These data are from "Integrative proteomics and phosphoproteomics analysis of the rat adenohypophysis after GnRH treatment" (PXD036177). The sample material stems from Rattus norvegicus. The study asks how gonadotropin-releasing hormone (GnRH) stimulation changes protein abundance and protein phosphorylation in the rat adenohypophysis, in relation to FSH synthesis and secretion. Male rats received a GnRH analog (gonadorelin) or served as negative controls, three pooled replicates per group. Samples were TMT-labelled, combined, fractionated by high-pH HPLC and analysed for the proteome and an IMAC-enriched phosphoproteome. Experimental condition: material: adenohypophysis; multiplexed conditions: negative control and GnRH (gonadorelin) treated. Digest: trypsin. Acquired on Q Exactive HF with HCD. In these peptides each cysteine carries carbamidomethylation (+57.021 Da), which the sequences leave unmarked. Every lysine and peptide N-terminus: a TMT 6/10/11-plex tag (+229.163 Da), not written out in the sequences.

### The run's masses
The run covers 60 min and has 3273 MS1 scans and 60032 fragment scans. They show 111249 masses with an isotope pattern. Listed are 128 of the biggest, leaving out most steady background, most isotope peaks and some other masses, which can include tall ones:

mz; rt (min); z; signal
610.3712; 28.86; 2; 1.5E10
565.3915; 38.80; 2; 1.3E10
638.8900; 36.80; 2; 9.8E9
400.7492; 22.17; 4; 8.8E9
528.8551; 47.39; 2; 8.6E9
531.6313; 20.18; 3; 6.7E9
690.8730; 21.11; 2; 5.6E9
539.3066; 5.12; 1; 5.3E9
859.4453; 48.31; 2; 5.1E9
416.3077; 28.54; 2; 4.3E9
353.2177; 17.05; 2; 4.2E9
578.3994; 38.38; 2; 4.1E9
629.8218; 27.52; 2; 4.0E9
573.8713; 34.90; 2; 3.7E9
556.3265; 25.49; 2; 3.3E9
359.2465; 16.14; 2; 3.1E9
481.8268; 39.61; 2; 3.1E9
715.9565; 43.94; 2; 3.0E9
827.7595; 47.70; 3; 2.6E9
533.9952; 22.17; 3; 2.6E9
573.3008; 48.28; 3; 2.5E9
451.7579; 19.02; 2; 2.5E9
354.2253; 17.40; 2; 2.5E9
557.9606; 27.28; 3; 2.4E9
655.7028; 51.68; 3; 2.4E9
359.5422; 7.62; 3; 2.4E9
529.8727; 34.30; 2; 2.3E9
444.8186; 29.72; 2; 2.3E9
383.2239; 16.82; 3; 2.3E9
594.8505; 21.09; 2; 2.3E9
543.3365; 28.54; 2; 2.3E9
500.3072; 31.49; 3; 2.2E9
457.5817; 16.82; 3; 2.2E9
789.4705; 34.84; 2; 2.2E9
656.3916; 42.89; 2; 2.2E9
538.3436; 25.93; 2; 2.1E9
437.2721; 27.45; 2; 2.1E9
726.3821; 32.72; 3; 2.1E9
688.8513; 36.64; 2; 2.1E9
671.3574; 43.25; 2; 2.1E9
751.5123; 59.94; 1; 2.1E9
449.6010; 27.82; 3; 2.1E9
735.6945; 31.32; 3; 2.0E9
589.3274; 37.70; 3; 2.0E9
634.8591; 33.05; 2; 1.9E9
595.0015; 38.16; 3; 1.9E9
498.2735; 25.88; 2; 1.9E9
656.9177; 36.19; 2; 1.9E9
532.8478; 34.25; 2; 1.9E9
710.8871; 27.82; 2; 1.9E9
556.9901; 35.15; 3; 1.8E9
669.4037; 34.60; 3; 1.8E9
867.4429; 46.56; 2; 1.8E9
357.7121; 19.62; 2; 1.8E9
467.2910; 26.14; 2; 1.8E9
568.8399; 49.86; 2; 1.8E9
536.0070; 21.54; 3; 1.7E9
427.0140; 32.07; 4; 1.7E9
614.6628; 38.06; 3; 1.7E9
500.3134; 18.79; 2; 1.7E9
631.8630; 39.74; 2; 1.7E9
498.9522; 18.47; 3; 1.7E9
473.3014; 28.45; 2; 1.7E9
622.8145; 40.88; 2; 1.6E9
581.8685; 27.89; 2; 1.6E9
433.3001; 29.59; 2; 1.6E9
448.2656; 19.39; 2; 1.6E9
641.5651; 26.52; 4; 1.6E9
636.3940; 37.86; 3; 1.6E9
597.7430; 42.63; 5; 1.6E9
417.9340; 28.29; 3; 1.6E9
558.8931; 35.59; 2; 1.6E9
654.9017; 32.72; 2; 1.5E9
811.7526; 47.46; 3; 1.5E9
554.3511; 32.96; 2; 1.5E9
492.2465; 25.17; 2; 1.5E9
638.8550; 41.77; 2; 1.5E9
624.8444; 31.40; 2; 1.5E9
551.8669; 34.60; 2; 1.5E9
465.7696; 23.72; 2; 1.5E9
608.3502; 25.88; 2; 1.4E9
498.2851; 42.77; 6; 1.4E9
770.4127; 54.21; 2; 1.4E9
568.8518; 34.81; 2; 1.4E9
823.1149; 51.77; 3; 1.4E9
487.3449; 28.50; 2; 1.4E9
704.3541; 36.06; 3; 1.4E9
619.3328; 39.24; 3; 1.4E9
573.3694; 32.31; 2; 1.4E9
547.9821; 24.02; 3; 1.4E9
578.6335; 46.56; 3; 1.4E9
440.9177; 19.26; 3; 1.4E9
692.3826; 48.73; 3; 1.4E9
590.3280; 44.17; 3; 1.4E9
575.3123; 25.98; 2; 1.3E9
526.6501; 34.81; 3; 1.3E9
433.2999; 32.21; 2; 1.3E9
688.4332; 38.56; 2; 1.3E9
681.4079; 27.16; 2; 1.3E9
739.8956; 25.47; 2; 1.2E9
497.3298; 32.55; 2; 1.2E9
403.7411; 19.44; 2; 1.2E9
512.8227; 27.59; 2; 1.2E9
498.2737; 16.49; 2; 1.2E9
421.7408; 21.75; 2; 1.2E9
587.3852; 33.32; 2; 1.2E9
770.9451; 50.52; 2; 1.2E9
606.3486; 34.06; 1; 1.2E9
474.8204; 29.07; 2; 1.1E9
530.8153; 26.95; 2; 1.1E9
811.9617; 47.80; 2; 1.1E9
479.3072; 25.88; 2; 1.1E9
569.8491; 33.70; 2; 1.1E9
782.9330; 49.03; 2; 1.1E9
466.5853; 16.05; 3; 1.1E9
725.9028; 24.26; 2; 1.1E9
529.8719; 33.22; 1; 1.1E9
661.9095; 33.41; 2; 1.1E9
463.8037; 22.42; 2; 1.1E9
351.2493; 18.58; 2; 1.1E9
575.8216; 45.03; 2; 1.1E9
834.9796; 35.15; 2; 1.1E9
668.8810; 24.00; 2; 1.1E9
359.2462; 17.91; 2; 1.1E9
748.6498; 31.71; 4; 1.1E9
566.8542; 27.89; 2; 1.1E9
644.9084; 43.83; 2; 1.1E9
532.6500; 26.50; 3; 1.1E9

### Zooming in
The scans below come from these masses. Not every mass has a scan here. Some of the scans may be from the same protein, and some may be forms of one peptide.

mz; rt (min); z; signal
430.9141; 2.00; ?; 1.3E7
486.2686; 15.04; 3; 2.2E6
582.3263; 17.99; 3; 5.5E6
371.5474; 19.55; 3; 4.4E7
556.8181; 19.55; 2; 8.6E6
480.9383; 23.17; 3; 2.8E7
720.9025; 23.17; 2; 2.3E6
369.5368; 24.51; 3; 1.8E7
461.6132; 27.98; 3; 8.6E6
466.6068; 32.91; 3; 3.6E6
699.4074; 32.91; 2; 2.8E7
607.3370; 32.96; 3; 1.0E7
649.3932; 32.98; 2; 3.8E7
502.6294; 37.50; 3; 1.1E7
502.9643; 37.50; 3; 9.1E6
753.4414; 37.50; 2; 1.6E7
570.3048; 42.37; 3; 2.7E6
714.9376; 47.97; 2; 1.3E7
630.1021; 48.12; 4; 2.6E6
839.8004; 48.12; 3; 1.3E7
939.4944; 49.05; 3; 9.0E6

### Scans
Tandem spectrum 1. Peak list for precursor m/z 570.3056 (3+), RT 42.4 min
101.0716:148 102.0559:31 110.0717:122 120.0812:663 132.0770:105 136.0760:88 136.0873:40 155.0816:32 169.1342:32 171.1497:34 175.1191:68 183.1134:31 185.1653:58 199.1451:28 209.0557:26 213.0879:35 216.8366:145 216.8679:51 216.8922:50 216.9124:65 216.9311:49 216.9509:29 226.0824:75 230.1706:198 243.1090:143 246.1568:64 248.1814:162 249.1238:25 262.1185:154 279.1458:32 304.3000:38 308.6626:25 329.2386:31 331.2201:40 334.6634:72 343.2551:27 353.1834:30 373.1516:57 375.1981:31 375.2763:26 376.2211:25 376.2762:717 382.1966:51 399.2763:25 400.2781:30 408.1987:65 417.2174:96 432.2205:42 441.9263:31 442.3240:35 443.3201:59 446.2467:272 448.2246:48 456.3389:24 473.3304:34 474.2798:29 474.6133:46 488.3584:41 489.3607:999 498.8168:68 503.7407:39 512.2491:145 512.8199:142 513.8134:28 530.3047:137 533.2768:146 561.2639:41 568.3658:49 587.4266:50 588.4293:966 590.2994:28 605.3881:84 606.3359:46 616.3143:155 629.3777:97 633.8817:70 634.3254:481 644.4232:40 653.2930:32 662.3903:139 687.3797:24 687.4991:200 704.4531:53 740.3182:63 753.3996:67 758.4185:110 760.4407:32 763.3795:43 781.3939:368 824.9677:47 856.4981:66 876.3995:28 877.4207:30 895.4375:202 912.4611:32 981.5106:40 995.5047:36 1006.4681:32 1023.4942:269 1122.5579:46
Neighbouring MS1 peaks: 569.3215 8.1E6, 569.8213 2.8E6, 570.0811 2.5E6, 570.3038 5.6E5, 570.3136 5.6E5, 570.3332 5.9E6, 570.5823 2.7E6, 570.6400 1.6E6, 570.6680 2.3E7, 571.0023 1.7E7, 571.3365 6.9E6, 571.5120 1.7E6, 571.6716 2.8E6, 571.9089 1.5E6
Interpretation: LLTSPDISYDEAR
How sure: probable
Source protein: Spectrin beta chain (LOC314251, A6HCB4)
Fragment matches: 102.0559 (imm. E), 136.0760 (imm. Y), 175.1191 (y1), 230.1706 (intact tag), 246.1568 (y2), 343.2551 (b1), 375.1981 (y3), 456.3389 (b2), 644.4232 (b4), 653.2930 (y5), 740.3182 (y6), 856.4981 (b6)

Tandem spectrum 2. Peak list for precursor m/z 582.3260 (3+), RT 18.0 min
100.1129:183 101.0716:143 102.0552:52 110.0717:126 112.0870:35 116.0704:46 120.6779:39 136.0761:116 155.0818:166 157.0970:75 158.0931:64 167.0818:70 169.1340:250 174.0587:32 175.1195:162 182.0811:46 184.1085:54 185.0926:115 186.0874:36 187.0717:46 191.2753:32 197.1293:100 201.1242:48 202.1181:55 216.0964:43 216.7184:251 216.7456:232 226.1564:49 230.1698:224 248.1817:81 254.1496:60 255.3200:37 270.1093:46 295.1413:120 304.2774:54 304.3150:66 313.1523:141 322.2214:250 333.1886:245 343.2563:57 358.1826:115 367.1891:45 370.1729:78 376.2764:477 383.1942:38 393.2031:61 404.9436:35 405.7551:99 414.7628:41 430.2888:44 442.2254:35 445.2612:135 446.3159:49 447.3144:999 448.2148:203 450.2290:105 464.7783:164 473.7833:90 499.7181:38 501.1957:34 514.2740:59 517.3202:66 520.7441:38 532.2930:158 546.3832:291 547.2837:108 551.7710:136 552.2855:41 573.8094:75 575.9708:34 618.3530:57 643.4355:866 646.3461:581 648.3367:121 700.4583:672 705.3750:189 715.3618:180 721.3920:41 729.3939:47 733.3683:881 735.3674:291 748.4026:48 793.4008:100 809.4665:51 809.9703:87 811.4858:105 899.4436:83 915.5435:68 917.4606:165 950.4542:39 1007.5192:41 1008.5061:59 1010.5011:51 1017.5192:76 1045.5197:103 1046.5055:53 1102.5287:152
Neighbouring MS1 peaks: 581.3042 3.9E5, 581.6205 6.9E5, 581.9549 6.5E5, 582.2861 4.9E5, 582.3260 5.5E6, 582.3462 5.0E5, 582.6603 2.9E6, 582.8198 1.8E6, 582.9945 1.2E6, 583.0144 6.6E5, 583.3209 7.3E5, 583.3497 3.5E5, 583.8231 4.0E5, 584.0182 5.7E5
Interpretation: SGASNSPSQGPVAK
How sure: confident
Source protein: UDP-glucose glycoprotein glucosyltransferase 2 (ENSRNOG00000063112, A0A8I6AAP2)
Fragment matches: 101.0716 (imm. Q), 155.0818 (int(GP)), 157.0970 (int(SP-CO)), 158.0931 (int(QG-CO)), 167.0818 (int(SP-H2O)), 169.1340 (int(PV-CO)), 185.0926 (int(SP)), 186.0874 (int(QG)), 197.1293 (int(PV)), 216.0964 (int(SQ)), 230.1698 (intact tag), 254.1496 (int(GPV)), 295.1413 (int(PSQ-H2O)), 313.1523 (int(PSQ)), 322.2214 (y4 2+), 370.1729 (int(PSQG)), 376.2764 (y1), 414.7628 (y6 2+), 430.2888 (y2-NH3), 445.2612 (b3), 447.3144 (y2), 532.2930 (b4), 546.3832 (y3), 643.4355 (y4), 700.4583 (y5), 705.3750 (a6), 715.3618 (b6-H2O), 733.3683 (b6), 811.4858 (y6-NH3), 899.4436 (b8-H2O), 915.5435 (y7), 917.4606 (b8), 1017.5192 (a9), 1045.5197 (b9), 1102.5287 (b10)

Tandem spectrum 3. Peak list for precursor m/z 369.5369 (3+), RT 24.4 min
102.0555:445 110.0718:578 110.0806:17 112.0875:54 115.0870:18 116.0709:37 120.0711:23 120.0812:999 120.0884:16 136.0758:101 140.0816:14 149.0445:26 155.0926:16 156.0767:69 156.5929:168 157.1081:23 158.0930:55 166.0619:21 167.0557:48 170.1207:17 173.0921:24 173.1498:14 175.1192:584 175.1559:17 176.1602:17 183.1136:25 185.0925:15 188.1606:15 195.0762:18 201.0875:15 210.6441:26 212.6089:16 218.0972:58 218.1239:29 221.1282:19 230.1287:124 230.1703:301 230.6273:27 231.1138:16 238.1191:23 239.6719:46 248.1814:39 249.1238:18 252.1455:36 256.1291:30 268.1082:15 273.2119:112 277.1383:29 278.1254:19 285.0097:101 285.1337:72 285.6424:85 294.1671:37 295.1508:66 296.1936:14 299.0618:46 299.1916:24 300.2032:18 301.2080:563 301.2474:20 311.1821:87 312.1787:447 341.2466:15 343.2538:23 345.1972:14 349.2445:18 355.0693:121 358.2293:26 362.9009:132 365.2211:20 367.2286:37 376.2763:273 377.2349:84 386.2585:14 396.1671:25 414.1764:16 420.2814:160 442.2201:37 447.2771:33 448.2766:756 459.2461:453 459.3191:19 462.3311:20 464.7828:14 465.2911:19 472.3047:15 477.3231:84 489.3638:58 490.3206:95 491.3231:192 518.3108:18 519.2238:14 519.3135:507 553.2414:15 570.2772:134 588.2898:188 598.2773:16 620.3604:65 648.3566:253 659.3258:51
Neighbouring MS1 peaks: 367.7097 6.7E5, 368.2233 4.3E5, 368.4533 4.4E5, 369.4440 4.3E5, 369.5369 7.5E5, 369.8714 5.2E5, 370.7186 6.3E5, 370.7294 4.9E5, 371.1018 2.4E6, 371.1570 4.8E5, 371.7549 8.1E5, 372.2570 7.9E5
Interpretation: AFAEFHR
How sure: confident
Source protein: UDP-glucose glycoprotein glucosyltransferase 2 (ENSRNOG00000063112, A0A8I6AAP2)
Fragment matches: 102.0555 (imm. E), 110.0718 (imm. H), 112.0875 (imm. R-NH3), 120.0812 (imm. F), 156.5929 (y2 2+), 157.1081 (y1-H2O), 158.0930 (y1-NH3), 173.0921 (int(AE-CO)), 175.1192 (y1), 201.0875 (int(AE)), 230.1287 (y3 2+), 230.1703 (intact tag), 273.2119 (a1), 285.1337 (int(FH)), 285.6424 (y4-H2O 2+), 294.1671 (y2-H2O), 295.1508 (y2-NH3), 301.2080 (b1), 312.1787 (y2), 396.1671 (int(EFH-H2O)), 414.1764 (int(EFH)), 420.2814 (a2), 442.2201 (y3-NH3), 448.2766 (b2), 459.2461 (y3), 491.3231 (a3), 519.3135 (b3), 570.2772 (y4-H2O), 588.2898 (y4), 620.3604 (a4), 648.3566 (b4), 659.3258 (y5)

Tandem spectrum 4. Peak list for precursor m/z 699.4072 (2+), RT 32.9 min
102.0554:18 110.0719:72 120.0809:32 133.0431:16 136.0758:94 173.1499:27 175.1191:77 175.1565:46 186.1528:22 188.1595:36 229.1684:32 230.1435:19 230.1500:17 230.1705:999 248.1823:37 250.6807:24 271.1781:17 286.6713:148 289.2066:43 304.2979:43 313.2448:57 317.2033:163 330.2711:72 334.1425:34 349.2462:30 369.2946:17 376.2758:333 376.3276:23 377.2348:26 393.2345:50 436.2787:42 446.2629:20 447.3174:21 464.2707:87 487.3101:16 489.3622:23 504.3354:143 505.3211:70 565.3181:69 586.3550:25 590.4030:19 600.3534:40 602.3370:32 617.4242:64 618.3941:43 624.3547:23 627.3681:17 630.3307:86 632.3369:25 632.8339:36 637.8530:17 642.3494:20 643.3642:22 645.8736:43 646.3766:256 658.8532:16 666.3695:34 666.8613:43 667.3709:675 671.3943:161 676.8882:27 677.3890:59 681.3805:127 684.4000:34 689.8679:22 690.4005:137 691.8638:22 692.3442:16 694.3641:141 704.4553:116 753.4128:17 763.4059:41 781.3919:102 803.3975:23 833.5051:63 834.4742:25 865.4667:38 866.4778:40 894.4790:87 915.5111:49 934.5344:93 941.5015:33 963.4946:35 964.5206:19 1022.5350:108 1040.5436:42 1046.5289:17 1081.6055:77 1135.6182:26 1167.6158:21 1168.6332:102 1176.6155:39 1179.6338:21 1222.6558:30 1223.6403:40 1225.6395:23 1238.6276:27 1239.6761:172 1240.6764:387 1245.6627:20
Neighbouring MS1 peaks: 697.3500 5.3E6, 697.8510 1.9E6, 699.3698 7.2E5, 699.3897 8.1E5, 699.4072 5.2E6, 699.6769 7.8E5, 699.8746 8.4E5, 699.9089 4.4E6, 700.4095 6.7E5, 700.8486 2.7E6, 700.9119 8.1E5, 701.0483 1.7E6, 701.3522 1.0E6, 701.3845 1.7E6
Interpretation: SFTESLQK
How sure: confident
Source protein: UDP-glucose glycoprotein glucosyltransferase 2 (ENSRNOG00000063112, A0A8I6AAP2)
Fragment matches: 102.0554 (imm. E), 120.0809 (imm. F), 230.1705 (intact tag), 289.2066 (a1), 317.2033 (b1), 376.2758 (y1), 436.2787 (a2), 446.2629 (b2-H2O), 464.2707 (b2), 487.3101 (y2-NH3), 504.3354 (y2), 565.3181 (b3), 617.4242 (y3), 666.3695 (a4), 690.4005 (precursor-H2O 2+), 694.3641 (b4), 704.4553 (y4), 781.3919 (b5), 833.5051 (y5), 866.4778 (a6), 894.4790 (b6), 934.5344 (y6), 1022.5350 (b7), 1081.6055 (y7)

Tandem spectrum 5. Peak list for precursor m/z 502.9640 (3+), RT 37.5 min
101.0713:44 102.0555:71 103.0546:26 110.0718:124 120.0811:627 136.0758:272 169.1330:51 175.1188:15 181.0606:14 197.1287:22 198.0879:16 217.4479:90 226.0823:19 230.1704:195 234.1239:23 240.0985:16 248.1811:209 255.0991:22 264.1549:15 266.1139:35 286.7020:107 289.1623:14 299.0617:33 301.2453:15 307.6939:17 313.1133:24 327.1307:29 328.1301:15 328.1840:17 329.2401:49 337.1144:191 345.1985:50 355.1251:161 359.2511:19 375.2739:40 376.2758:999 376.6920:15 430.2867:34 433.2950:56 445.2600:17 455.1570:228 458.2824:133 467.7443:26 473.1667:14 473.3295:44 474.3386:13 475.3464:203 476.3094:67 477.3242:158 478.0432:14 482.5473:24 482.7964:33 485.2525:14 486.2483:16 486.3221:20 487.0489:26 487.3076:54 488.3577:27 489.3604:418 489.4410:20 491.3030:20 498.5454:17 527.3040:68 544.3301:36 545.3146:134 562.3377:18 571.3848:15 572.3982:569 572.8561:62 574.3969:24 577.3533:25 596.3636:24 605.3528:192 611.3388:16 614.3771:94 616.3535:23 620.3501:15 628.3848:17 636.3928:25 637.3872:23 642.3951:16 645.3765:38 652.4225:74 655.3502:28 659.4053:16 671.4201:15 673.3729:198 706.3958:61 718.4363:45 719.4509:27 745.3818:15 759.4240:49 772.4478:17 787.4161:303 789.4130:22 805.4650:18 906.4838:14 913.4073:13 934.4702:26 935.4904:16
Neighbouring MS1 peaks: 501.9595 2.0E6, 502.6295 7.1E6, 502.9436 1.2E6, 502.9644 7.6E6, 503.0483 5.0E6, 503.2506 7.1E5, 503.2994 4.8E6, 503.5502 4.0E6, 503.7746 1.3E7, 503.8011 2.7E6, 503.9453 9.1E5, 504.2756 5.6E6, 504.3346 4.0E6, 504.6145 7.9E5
Interpretation: DISQNFPVK isolated at M+1
How sure: confident
Source protein: UDP-glucose glycoprotein glucosyltransferase 2 (ENSRNOG00000063112, A0A8I6AAP2)
Fragment matches: 101.0713 (imm. Q), 120.0811 (imm. F), 169.1330 (int(PV-CO)), 197.1287 (int(PV)), 230.1704 (intact tag), 286.7020 (y3 2+), 345.1985 (b1), 359.2511 (y1-NH3), 376.2758 (y1), 430.2867 (a2), 458.2824 (b2), 475.3464 (y2), 527.3040 (b3-H2O), 545.3146 (b3), 572.3982 (y3), 645.3765 (a4), 673.3729 (b4), 759.4240 (a5), 787.4161 (b5)

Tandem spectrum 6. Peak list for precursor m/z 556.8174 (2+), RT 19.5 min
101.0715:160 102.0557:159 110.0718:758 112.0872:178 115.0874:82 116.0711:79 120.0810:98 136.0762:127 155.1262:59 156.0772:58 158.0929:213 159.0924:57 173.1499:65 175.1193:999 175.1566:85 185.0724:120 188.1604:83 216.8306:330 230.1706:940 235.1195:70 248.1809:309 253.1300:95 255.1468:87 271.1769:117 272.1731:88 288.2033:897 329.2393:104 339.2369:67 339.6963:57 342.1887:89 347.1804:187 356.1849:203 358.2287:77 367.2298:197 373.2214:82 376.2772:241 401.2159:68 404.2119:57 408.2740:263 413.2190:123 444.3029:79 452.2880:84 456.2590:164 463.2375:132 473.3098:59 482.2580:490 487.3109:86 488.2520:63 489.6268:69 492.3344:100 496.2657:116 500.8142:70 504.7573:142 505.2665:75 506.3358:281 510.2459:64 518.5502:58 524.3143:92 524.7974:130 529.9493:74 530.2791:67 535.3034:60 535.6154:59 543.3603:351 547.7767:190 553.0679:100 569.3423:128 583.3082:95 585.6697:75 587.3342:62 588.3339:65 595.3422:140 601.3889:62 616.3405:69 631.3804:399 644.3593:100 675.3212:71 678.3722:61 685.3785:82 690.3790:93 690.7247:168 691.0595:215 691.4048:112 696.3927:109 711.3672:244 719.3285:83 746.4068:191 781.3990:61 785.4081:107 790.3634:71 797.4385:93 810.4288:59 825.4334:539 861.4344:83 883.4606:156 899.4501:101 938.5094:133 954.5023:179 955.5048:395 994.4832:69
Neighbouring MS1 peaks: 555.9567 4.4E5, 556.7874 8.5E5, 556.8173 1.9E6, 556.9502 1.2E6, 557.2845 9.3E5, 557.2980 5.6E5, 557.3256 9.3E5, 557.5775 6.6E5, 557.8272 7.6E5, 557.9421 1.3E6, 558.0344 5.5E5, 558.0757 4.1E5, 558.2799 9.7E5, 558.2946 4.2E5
Interpretation: HDLTELR
How sure: probable
Source protein: UDP-glucose glycoprotein glucosyltransferase 2 (ENSRNOG00000063112, A0A8I6AAP2)
Fragment matches: 102.0557 (imm. E), 110.0718 (imm. H), 112.0872 (imm. R-NH3), 158.0929 (y1-NH3), 175.1193 (y1), 230.1706 (intact tag), 271.1769 (y2-NH3), 288.2033 (y2), 339.2369 (a1), 339.6963 (b4-H2O 2+), 367.2298 (b1), 404.2119 (b5-H2O 2+), 413.2190 (b5 2+), 482.2580 (b2), 595.3422 (b3), 631.3804 (y5), 696.3927 (b4), 746.4068 (y6), 797.4385 (a5), 825.4334 (b5), 938.5094 (b6)

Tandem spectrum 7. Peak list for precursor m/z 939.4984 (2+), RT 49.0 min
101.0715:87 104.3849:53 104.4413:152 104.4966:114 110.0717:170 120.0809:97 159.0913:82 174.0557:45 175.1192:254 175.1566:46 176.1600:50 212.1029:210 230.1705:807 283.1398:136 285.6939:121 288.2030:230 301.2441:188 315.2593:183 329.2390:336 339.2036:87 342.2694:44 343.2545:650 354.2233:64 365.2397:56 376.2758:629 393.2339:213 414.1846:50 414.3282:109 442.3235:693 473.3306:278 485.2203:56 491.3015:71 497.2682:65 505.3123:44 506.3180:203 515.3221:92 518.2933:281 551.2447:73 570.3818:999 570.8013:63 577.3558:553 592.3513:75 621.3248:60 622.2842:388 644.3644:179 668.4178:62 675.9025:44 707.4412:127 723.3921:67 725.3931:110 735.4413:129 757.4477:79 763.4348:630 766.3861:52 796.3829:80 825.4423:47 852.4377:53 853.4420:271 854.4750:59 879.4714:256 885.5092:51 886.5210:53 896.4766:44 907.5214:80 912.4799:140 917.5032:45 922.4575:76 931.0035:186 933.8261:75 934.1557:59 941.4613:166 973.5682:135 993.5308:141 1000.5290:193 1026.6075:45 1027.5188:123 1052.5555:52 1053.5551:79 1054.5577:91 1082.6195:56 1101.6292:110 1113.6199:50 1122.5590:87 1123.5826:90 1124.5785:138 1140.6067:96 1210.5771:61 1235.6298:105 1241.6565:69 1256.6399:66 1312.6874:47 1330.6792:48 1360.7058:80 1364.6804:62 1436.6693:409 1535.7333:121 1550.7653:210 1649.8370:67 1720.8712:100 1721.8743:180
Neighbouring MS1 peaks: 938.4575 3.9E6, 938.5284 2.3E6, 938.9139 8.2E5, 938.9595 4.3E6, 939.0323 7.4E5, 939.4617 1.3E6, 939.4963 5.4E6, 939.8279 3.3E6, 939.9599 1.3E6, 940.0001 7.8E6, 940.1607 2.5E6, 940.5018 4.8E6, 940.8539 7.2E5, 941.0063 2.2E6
Interpretation: IVPEWVEYDTEIR
How sure: confident
Source protein: UDP-glucose glycoprotein glucosyltransferase 2 (ENSRNOG00000063112, A0A8I6AAP2)
Fragment matches: 159.0913 (imm. W), 175.1192 (y1), 230.1705 (intact tag), 288.2030 (y2), 315.2593 (a1), 343.2545 (b1), 414.3282 (a2), 442.3235 (b2), 518.2933 (y4), 668.4178 (b4), 796.3829 (y6), 1210.5771 (y9), 1360.7058 (b9), 1436.6693 (y11), 1535.7333 (y12)

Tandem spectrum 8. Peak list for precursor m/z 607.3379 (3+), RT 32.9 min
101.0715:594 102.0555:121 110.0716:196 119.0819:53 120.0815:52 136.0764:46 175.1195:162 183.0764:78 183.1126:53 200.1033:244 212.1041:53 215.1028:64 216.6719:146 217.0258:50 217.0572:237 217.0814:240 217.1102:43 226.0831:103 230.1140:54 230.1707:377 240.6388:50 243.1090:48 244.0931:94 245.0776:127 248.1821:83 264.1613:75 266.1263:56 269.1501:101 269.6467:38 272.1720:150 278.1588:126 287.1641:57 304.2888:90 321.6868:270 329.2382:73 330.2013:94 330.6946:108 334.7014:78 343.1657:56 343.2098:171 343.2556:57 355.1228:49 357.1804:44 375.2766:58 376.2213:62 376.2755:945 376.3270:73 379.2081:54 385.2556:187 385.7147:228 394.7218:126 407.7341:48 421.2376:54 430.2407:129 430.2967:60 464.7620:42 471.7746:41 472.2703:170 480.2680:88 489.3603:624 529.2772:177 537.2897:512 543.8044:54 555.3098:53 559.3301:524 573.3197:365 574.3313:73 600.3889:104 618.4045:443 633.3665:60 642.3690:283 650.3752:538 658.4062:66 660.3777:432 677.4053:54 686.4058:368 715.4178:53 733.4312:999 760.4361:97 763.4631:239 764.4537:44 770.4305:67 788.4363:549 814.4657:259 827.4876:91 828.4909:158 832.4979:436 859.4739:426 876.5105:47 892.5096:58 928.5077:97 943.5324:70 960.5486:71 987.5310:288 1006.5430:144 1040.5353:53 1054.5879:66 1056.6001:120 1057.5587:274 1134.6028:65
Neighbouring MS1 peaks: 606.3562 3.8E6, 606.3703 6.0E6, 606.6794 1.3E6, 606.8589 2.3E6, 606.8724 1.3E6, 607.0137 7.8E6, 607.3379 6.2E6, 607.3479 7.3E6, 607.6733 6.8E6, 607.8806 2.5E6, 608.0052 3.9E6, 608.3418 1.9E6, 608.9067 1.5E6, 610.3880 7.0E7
Interpretation: NQTLQNEILGHAPR
How sure: confident
Source protein: Spectrin beta chain (LOC314251, A6HCB4)
Fragment matches: 101.0715 (imm. Q), 102.0555 (imm. E), 110.0716 (imm. H), 175.1195 (y1), 230.1707 (intact tag), 240.6388 (y4 2+), 266.1263 (int(GHA)), 269.1501 (y5 2+), 272.1720 (y2), 343.2098 (y3), 357.1804 (int(NEI)), 379.2081 (int(LGHA)), 472.2703 (b2), 480.2680 (y4), 537.2897 (y5), 555.3098 (b3-H2O), 573.3197 (b3), 650.3752 (y6), 658.4062 (a4), 686.4058 (b4), 763.4631 (y7), 814.4657 (b5), 892.5096 (y8), 928.5077 (b6), 1006.5430 (y9), 1040.5353 (b7-NH3), 1057.5587 (b7), 1134.6028 (y10)
Probable second peptide in the scan: VTETQAQVDELK (3+, m/z 607.01): 376.2755 (y1), 489.3603 (y2), 559.3301 (b3), 618.4045 (y3), 660.3777 (b4), 733.4312 (y4), 788.4363 (b5), 832.4979 (y5), 859.4739 (b6), 987.5310 (b7)

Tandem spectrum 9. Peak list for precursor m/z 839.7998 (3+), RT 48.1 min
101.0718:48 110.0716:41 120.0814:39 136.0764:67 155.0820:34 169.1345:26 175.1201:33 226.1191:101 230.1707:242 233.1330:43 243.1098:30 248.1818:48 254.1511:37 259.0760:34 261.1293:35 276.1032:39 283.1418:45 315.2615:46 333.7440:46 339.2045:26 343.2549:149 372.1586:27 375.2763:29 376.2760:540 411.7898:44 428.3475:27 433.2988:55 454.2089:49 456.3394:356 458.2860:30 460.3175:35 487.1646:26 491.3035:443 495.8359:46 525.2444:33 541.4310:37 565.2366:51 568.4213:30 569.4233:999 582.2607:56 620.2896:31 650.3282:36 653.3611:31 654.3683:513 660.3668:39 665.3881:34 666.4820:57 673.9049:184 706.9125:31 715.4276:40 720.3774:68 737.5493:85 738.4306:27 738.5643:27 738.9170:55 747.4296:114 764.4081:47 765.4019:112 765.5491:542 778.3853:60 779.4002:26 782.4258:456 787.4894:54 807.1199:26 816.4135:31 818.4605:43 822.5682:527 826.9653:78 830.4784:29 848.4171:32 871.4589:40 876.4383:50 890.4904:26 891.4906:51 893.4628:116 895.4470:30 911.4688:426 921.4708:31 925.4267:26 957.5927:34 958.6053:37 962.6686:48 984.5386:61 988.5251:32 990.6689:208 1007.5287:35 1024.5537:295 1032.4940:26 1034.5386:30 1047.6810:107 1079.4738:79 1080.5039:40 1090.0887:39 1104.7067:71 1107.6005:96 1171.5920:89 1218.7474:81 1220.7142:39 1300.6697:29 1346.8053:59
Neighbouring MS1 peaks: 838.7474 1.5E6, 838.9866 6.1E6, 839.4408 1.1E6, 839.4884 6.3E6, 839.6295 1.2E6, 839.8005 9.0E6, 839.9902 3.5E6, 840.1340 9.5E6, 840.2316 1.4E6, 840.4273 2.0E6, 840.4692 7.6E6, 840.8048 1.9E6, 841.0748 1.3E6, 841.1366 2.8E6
Interpretation: LILPVGPAGGNQM[Oxidation]LEQYDK
How sure: confident
Source protein: Protein-L-isoaspartate(D-aspartate) O-methyltransferase (Pcmt1, P22062)
Fragment matches: 101.0718 (imm. Q), 136.0764 (imm. Y), 155.0820 (int(GP)), 226.1191 (int(GPA)), 230.1707 (intact tag), 233.1330 (int(M[Oxidation]L-CO)), 243.1098 (int(NQ)), 254.1511 (int(PVG)), 261.1293 (int(M[Oxidation]L)), 276.1032 (int(QM[Oxidation])), 283.1418 (int(GPAG)), 315.2615 (a1), 343.2549 (b1), 376.2760 (y1), 428.3475 (a2), 456.3394 (b2), 491.3035 (y2), 525.2444 (int(PAGGNQ)), 541.4310 (a3), 569.4233 (b3), 650.3282 (y8 2+), 654.3683 (y3), 666.4820 (b4), 737.5493 (a5), 764.4081 (y4-H2O), 765.4019 (y4-NH3), 765.5491 (b5), 782.4258 (y4), 816.4135 (y13-CH4SO 2+), 822.5682 (b6), 848.4171 (y13 2+), 893.4628 (y5-H2O), 911.4688 (y5), 962.6686 (a8), 990.6689 (b8), 1007.5287 (y6-NH3), 1024.5537 (y6), 1047.6810 (b9), 1104.7067 (b10), 1171.5920 (y7), 1218.7474 (b11), 1346.8053 (b12)

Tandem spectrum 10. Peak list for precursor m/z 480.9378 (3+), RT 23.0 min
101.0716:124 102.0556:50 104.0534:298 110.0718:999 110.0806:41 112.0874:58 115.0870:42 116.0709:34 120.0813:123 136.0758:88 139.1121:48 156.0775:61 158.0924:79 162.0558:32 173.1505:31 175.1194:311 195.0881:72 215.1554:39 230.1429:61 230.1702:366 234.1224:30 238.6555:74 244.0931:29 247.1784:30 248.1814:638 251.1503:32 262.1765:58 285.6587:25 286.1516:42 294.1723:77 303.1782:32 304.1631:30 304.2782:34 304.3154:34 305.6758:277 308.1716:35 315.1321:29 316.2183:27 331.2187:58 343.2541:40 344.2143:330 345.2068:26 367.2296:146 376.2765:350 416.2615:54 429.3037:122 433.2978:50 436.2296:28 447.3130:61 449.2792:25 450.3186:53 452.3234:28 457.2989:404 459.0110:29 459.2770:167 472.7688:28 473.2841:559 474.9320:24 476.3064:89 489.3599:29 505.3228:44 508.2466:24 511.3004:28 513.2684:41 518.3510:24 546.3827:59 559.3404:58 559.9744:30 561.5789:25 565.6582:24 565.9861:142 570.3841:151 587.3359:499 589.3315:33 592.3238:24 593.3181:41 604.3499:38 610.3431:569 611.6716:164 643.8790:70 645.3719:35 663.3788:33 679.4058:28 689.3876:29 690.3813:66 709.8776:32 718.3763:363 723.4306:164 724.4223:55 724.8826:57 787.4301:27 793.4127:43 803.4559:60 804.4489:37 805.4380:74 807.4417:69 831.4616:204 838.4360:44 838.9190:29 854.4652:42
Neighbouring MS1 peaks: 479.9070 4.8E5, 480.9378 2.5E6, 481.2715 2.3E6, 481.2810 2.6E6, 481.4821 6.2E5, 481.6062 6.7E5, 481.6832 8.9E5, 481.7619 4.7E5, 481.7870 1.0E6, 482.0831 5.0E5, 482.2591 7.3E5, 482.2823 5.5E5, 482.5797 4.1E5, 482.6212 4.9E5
Interpretation: TQQMLHGLQR
How sure: confident
Source protein: RAD21 homolog (S. pombe) (Rad21, A0A8I6ANZ0)
Fragment matches: 101.0716 (imm. Q), 104.0534 (imm. M), 110.0718 (imm. H), 112.0874 (imm. R-NH3), 158.0924 (y1-NH3), 175.1194 (y1), 195.0881 (int(HG)), 230.1702 (intact tag), 251.1503 (int(LH)), 286.1516 (y2-NH3), 303.1782 (y2), 305.6758 (y5 2+), 308.1716 (int(LHG)), 331.2187 (b1), 416.2615 (y3), 436.2296 (int(HGLQ)), 459.2770 (b2), 473.2841 (y4), 474.9320 (precursor-H2O 3+), 559.3404 (a3), 587.3359 (b3), 593.3181 (y5-NH3), 610.3431 (y5), 690.3813 (a4), 718.3763 (b4), 723.4306 (y6), 831.4616 (b5), 854.4652 (y7)

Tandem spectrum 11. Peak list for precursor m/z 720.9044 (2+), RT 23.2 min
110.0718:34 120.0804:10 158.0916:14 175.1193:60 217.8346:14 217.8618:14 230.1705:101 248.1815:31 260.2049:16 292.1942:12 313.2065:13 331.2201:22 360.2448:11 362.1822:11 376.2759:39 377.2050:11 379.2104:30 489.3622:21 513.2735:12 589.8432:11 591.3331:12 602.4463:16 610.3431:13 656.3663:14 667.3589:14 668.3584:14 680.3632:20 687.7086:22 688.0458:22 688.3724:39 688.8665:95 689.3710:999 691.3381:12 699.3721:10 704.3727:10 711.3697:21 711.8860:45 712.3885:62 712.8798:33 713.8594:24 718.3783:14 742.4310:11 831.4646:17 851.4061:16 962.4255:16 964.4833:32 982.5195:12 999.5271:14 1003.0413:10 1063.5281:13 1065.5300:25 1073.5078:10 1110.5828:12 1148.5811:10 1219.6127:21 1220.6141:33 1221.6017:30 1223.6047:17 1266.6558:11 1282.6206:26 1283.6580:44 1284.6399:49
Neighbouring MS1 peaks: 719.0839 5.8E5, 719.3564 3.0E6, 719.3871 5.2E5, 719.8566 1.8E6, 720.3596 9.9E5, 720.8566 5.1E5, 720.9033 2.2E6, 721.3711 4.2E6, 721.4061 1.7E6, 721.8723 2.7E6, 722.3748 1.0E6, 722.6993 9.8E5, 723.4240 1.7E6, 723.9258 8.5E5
Same neutral mass as scan 10, in a different charge state and at about the same time. Recurring here: scan 10's b1, b4, b5, y1 and y5.
Interpretation: TQQMLHGLQR
How sure: probable
Source protein: RAD21 homolog (S. pombe) (Rad21, A0A8I6ANZ0)
Fragment matches: 110.0718 (imm. H), 158.0916 (y1-NH3), 175.1193 (y1), 230.1705 (intact tag), 331.2201 (b1), 513.2735 (b7 2+), 610.3431 (y5), 711.8860 (precursor-H2O 2+), 712.3885 (precursor-NH3 2+), 718.3783 (b4), 831.4646 (b5), 982.5195 (y8), 1110.5828 (y9)

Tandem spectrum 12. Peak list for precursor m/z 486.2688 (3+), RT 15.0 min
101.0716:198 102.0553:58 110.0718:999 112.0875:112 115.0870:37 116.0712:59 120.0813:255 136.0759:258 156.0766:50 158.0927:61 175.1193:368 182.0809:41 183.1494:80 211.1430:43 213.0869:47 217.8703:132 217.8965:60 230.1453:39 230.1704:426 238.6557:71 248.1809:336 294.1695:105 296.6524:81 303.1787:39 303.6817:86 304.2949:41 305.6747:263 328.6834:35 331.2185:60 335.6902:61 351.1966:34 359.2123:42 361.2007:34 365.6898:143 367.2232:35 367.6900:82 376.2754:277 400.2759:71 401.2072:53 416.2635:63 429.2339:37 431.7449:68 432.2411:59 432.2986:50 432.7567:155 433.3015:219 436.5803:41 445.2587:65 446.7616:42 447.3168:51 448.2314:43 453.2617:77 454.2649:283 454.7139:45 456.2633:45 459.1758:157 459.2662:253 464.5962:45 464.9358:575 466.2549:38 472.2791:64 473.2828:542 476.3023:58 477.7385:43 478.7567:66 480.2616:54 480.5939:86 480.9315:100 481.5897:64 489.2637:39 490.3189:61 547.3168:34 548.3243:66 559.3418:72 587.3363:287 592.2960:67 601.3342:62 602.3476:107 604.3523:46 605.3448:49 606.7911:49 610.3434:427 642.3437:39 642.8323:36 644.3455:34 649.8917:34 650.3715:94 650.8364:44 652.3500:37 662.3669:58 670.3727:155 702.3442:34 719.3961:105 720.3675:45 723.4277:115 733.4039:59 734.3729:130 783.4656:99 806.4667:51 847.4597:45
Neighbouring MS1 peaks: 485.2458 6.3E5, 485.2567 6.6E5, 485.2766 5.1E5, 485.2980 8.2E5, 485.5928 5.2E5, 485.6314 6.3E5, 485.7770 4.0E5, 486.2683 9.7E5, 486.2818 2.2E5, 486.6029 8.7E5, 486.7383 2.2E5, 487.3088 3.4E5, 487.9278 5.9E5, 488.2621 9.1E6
Against scan 11, this peptide measures about 15.99 Da heavier. Recurring here: scan 11's b1, y1 and y5. Shifted by that mass: that scan's b4 to 734.3729, b5 to 847.4597.
Interpretation: TQQM[Oxidation]LHGLQR
How sure: confident
Source protein: RAD21 homolog (S. pombe) (Rad21, A0A8I6ANZ0)
Fragment matches: 101.0716 (imm. Q), 110.0718 (imm. H), 112.0875 (imm. R-NH3), 158.0927 (y1-NH3), 175.1193 (y1), 230.1704 (intact tag), 303.1787 (y2), 305.6747 (y5 2+), 331.2185 (b1), 416.2635 (y3), 464.9358 (precursor-CH4SO 3+), 473.2828 (y4), 480.2616 (precursor-H2O 3+), 480.5939 (precursor-NH3 3+), 480.9315 (precursor-NH3 3+ M+1), 559.3418 (a3), 587.3363 (b3), 610.3434 (y5), 670.3727 (b4-CH4SO), 723.4277 (y6), 734.3729 (b4), 806.4667 (y7-CH4SO), 847.4597 (b5)

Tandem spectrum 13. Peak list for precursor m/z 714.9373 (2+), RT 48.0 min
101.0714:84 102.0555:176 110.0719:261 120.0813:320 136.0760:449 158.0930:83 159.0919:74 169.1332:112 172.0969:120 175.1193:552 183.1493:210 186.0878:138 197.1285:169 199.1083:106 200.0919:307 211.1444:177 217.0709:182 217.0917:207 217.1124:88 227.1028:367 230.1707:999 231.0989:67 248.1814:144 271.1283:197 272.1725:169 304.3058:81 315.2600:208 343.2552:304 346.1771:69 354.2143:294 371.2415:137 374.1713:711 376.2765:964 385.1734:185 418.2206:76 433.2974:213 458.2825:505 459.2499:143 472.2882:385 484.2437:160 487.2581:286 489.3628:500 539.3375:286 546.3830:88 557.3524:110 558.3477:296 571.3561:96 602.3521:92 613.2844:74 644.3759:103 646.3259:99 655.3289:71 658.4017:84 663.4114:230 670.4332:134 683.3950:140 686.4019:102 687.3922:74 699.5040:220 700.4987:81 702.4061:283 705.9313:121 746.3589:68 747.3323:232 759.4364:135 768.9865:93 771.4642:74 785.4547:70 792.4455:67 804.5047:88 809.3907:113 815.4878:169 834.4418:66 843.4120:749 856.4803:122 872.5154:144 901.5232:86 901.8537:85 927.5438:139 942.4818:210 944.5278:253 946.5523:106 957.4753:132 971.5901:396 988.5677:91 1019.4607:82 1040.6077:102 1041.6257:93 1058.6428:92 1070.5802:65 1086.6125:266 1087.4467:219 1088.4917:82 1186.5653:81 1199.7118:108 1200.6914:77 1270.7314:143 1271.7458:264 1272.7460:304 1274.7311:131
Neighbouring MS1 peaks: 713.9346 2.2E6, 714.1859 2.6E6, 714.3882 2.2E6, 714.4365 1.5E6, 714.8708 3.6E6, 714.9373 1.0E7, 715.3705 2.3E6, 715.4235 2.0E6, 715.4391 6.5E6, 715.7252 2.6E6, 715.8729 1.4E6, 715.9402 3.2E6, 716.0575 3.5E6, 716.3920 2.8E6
Interpretation: IDVLTSSLPVR
How sure: confident
Source protein: UDP-glucose glycoprotein glucosyltransferase 2 (ENSRNOG00000063112, A0A8I6AAP2)
Fragment matches: 158.0930 (y1-NH3), 175.1193 (y1), 230.1707 (intact tag), 315.2600 (a1), 343.2552 (b1), 354.2143 (y3-NH3), 371.2415 (y3), 458.2825 (b2), 539.3375 (b3-H2O), 557.3524 (b3), 571.3561 (y5), 670.4332 (b4), 705.9313 (precursor-H2O 2+), 759.4364 (y7), 872.5154 (y8), 927.5438 (b7-H2O), 971.5901 (y9), 1040.6077 (b8-H2O), 1058.6428 (b8), 1086.6125 (y10)
Probable second peptide in the scan: EGETYYDVVAVVDPVTR (3+, m/z 714.37): 472.2882 (y4), 646.3259 (b4), 785.4547 (y7), 809.3907 (b5)

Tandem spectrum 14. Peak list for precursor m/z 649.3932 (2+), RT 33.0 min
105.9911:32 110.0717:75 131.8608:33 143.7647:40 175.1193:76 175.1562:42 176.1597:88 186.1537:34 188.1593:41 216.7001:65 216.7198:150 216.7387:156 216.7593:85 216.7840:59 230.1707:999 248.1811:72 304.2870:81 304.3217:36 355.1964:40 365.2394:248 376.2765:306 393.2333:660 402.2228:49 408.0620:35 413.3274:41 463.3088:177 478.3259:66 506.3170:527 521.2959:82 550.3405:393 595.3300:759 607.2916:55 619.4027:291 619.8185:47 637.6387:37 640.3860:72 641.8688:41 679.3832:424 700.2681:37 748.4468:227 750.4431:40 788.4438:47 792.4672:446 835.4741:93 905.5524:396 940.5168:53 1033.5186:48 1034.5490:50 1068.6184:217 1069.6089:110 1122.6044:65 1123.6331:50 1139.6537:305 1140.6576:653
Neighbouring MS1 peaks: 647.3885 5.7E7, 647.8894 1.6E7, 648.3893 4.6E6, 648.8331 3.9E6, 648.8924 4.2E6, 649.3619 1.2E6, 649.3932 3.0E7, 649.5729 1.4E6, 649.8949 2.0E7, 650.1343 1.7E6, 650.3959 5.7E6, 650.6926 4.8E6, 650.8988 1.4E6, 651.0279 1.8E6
Interpretation: YLIESSK
How sure: confident
Source protein: UDP-glucose glycoprotein glucosyltransferase 2 (ENSRNOG00000063112, A0A8I6AAP2)
Fragment matches: 230.1707 (intact tag), 365.2394 (a1), 376.2765 (y1), 393.2333 (b1), 463.3088 (y2), 478.3259 (a2), 506.3170 (b2), 550.3405 (y3), 619.4027 (b3), 640.3860 (precursor-H2O 2+), 679.3832 (y4), 748.4468 (b4), 792.4672 (y5), 835.4741 (b5), 905.5524 (y6)

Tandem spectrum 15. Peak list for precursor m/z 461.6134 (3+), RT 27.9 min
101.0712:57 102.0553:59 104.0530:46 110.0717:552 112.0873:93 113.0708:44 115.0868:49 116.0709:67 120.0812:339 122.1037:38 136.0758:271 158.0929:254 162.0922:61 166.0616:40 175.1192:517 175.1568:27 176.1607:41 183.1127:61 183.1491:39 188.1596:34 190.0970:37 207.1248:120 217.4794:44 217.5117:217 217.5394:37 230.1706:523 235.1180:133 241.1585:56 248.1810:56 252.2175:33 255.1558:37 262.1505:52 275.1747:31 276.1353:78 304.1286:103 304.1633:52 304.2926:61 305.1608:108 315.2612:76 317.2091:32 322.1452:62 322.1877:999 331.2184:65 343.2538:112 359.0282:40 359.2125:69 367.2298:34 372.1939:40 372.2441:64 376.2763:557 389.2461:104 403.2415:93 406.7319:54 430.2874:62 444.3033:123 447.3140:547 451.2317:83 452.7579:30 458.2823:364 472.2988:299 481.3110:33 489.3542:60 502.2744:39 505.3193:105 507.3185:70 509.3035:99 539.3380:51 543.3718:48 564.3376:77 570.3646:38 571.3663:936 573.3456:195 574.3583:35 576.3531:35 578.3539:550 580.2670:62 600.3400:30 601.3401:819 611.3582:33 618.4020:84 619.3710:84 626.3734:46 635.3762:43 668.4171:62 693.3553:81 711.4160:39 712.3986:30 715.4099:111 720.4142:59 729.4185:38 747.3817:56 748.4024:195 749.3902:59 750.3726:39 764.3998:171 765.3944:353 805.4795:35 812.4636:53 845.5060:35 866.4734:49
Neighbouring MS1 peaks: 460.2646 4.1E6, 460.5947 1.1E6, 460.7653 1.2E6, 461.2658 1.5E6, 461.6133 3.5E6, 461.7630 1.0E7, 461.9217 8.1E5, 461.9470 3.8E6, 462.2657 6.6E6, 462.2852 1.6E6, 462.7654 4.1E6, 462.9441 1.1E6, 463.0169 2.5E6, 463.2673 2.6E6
Interpretation: EVIPHMAK
How sure: confident
Source protein: UDP-glucose glycoprotein glucosyltransferase 2 (ENSRNOG00000063112, A0A8I6AAP2)
Fragment matches: 102.0553 (imm. E), 104.0530 (imm. M), 110.0717 (imm. H), 230.1706 (intact tag), 331.2184 (a1), 359.2125 (b1), 376.2763 (y1), 403.2415 (b5 2+), 406.7319 (y5 2+), 430.2874 (a2), 447.3140 (y2), 458.2823 (b2), 543.3718 (a3), 571.3663 (b3), 578.3539 (y3), 668.4171 (b4), 715.4099 (y4), 805.4795 (b5), 812.4636 (y5)

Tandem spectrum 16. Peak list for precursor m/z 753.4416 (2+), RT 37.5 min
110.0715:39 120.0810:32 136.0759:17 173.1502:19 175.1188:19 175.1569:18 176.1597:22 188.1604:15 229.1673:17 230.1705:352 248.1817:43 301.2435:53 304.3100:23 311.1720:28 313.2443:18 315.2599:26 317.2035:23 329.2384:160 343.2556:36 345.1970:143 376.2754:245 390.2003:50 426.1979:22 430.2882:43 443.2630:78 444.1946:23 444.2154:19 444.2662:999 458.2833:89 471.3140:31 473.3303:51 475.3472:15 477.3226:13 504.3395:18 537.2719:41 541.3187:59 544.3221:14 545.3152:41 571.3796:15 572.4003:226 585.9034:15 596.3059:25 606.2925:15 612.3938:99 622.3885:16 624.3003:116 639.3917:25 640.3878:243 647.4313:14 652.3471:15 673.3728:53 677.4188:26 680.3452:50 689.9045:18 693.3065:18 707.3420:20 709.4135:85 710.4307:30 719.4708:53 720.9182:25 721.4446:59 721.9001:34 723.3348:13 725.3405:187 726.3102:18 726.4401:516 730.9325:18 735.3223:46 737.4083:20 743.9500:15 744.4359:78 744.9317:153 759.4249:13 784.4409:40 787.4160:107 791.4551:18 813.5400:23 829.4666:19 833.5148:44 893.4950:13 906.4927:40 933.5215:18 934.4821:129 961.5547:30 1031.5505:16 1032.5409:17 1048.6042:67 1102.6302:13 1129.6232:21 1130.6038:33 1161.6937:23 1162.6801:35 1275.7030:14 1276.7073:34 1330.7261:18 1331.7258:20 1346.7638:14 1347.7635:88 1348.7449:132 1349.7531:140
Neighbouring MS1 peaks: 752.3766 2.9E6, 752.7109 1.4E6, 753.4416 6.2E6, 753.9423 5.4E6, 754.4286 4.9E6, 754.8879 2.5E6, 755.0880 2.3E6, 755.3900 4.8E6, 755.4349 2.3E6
Interpretation: DISQNFPVK
How sure: confident
Source protein: UDP-glucose glycoprotein glucosyltransferase 2 (ENSRNOG00000063112, A0A8I6AAP2)
Fragment matches: 120.0810 (imm. F), 230.1705 (intact tag), 317.2035 (a1), 345.1970 (b1), 376.2754 (y1), 430.2882 (a2), 458.2833 (b2), 475.3472 (y2), 545.3152 (b3), 572.4003 (y3), 673.3728 (b4), 719.4708 (y4), 744.4359 (precursor-H2O 2+), 744.9317 (precursor-NH3 2+), 759.4249 (a5), 787.4160 (b5), 833.5148 (y5), 906.4927 (a6), 934.4821 (b6), 961.5547 (y6), 1031.5505 (b7), 1048.6042 (y7), 1130.6038 (b8), 1161.6937 (y8)

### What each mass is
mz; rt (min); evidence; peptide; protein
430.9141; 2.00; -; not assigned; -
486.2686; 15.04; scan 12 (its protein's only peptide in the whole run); TQQM[Oxidation]LHGLQR; Rad21 (rests on one peptide)
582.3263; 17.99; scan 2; SGASNSPSQGPVAK; UDP-glucose glycoprotein glucosyltransferase 2 (A0A8I6AAP2)
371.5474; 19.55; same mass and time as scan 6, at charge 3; HDLTELR; UDP-glucose glycoprotein glucosyltransferase 2 (A0A8I6AAP2)
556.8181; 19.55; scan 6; HDLTELR; UDP-glucose glycoprotein glucosyltransferase 2 (A0A8I6AAP2)
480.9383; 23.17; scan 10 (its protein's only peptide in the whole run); TQQMLHGLQR; Rad21 (rests on one peptide)
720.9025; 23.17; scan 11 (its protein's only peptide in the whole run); TQQMLHGLQR; Rad21 (rests on one peptide)
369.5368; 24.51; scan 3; AFAEFHR; UDP-glucose glycoprotein glucosyltransferase 2 (A0A8I6AAP2)
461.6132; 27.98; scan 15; EVIPHMAK; UDP-glucose glycoprotein glucosyltransferase 2 (A0A8I6AAP2)
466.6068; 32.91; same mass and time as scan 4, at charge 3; SFTESLQK; UDP-glucose glycoprotein glucosyltransferase 2 (A0A8I6AAP2)
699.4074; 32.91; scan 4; SFTESLQK; UDP-glucose glycoprotein glucosyltransferase 2 (A0A8I6AAP2)
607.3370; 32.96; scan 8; NQTLQNEILGHAPR; Spectrin beta chain (A6HCB4)
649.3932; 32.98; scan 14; YLIESSK; UDP-glucose glycoprotein glucosyltransferase 2 (A0A8I6AAP2)
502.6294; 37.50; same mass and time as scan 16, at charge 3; DISQNFPVK; UDP-glucose glycoprotein glucosyltransferase 2 (A0A8I6AAP2)
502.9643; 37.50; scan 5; DISQNFPVK isolated at M+1; UDP-glucose glycoprotein glucosyltransferase 2 (A0A8I6AAP2)
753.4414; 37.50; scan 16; DISQNFPVK; UDP-glucose glycoprotein glucosyltransferase 2 (A0A8I6AAP2)
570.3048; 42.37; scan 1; LLTSPDISYDEAR; Spectrin beta chain (A6HCB4)
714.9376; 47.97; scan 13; IDVLTSSLPVR; UDP-glucose glycoprotein glucosyltransferase 2 (A0A8I6AAP2)
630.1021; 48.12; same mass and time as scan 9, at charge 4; LILPVGPAGGNQM[Oxidation]LEQYDK; Pcmt1
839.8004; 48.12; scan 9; LILPVGPAGGNQM[Oxidation]LEQYDK; Pcmt1
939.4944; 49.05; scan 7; IVPEWVEYDTEIR; UDP-glucose glycoprotein glucosyltransferase 2 (A0A8I6AAP2)

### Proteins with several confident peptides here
- Scans 1 and 8: 2 peptides of Spectrin beta chain (LOC314251, A6HCB4). These scans cover residues 1294-1306 and 1530-1543 of its 2347 residues.
- Scans 2, 3, 4, 5, 6, 7, 13, 14, 15 and 16: 9 peptides of UDP-glucose glycoprotein glucosyltransferase 2 (ENSRNOG00000063112, A0A8I6AAP2). These scans cover residues 194-200, 301-307, 342-350, 934-944, 1031-1044, 1220-1227, 1281-1288, 1345-1351 and 1489-1501 of its 1519 residues.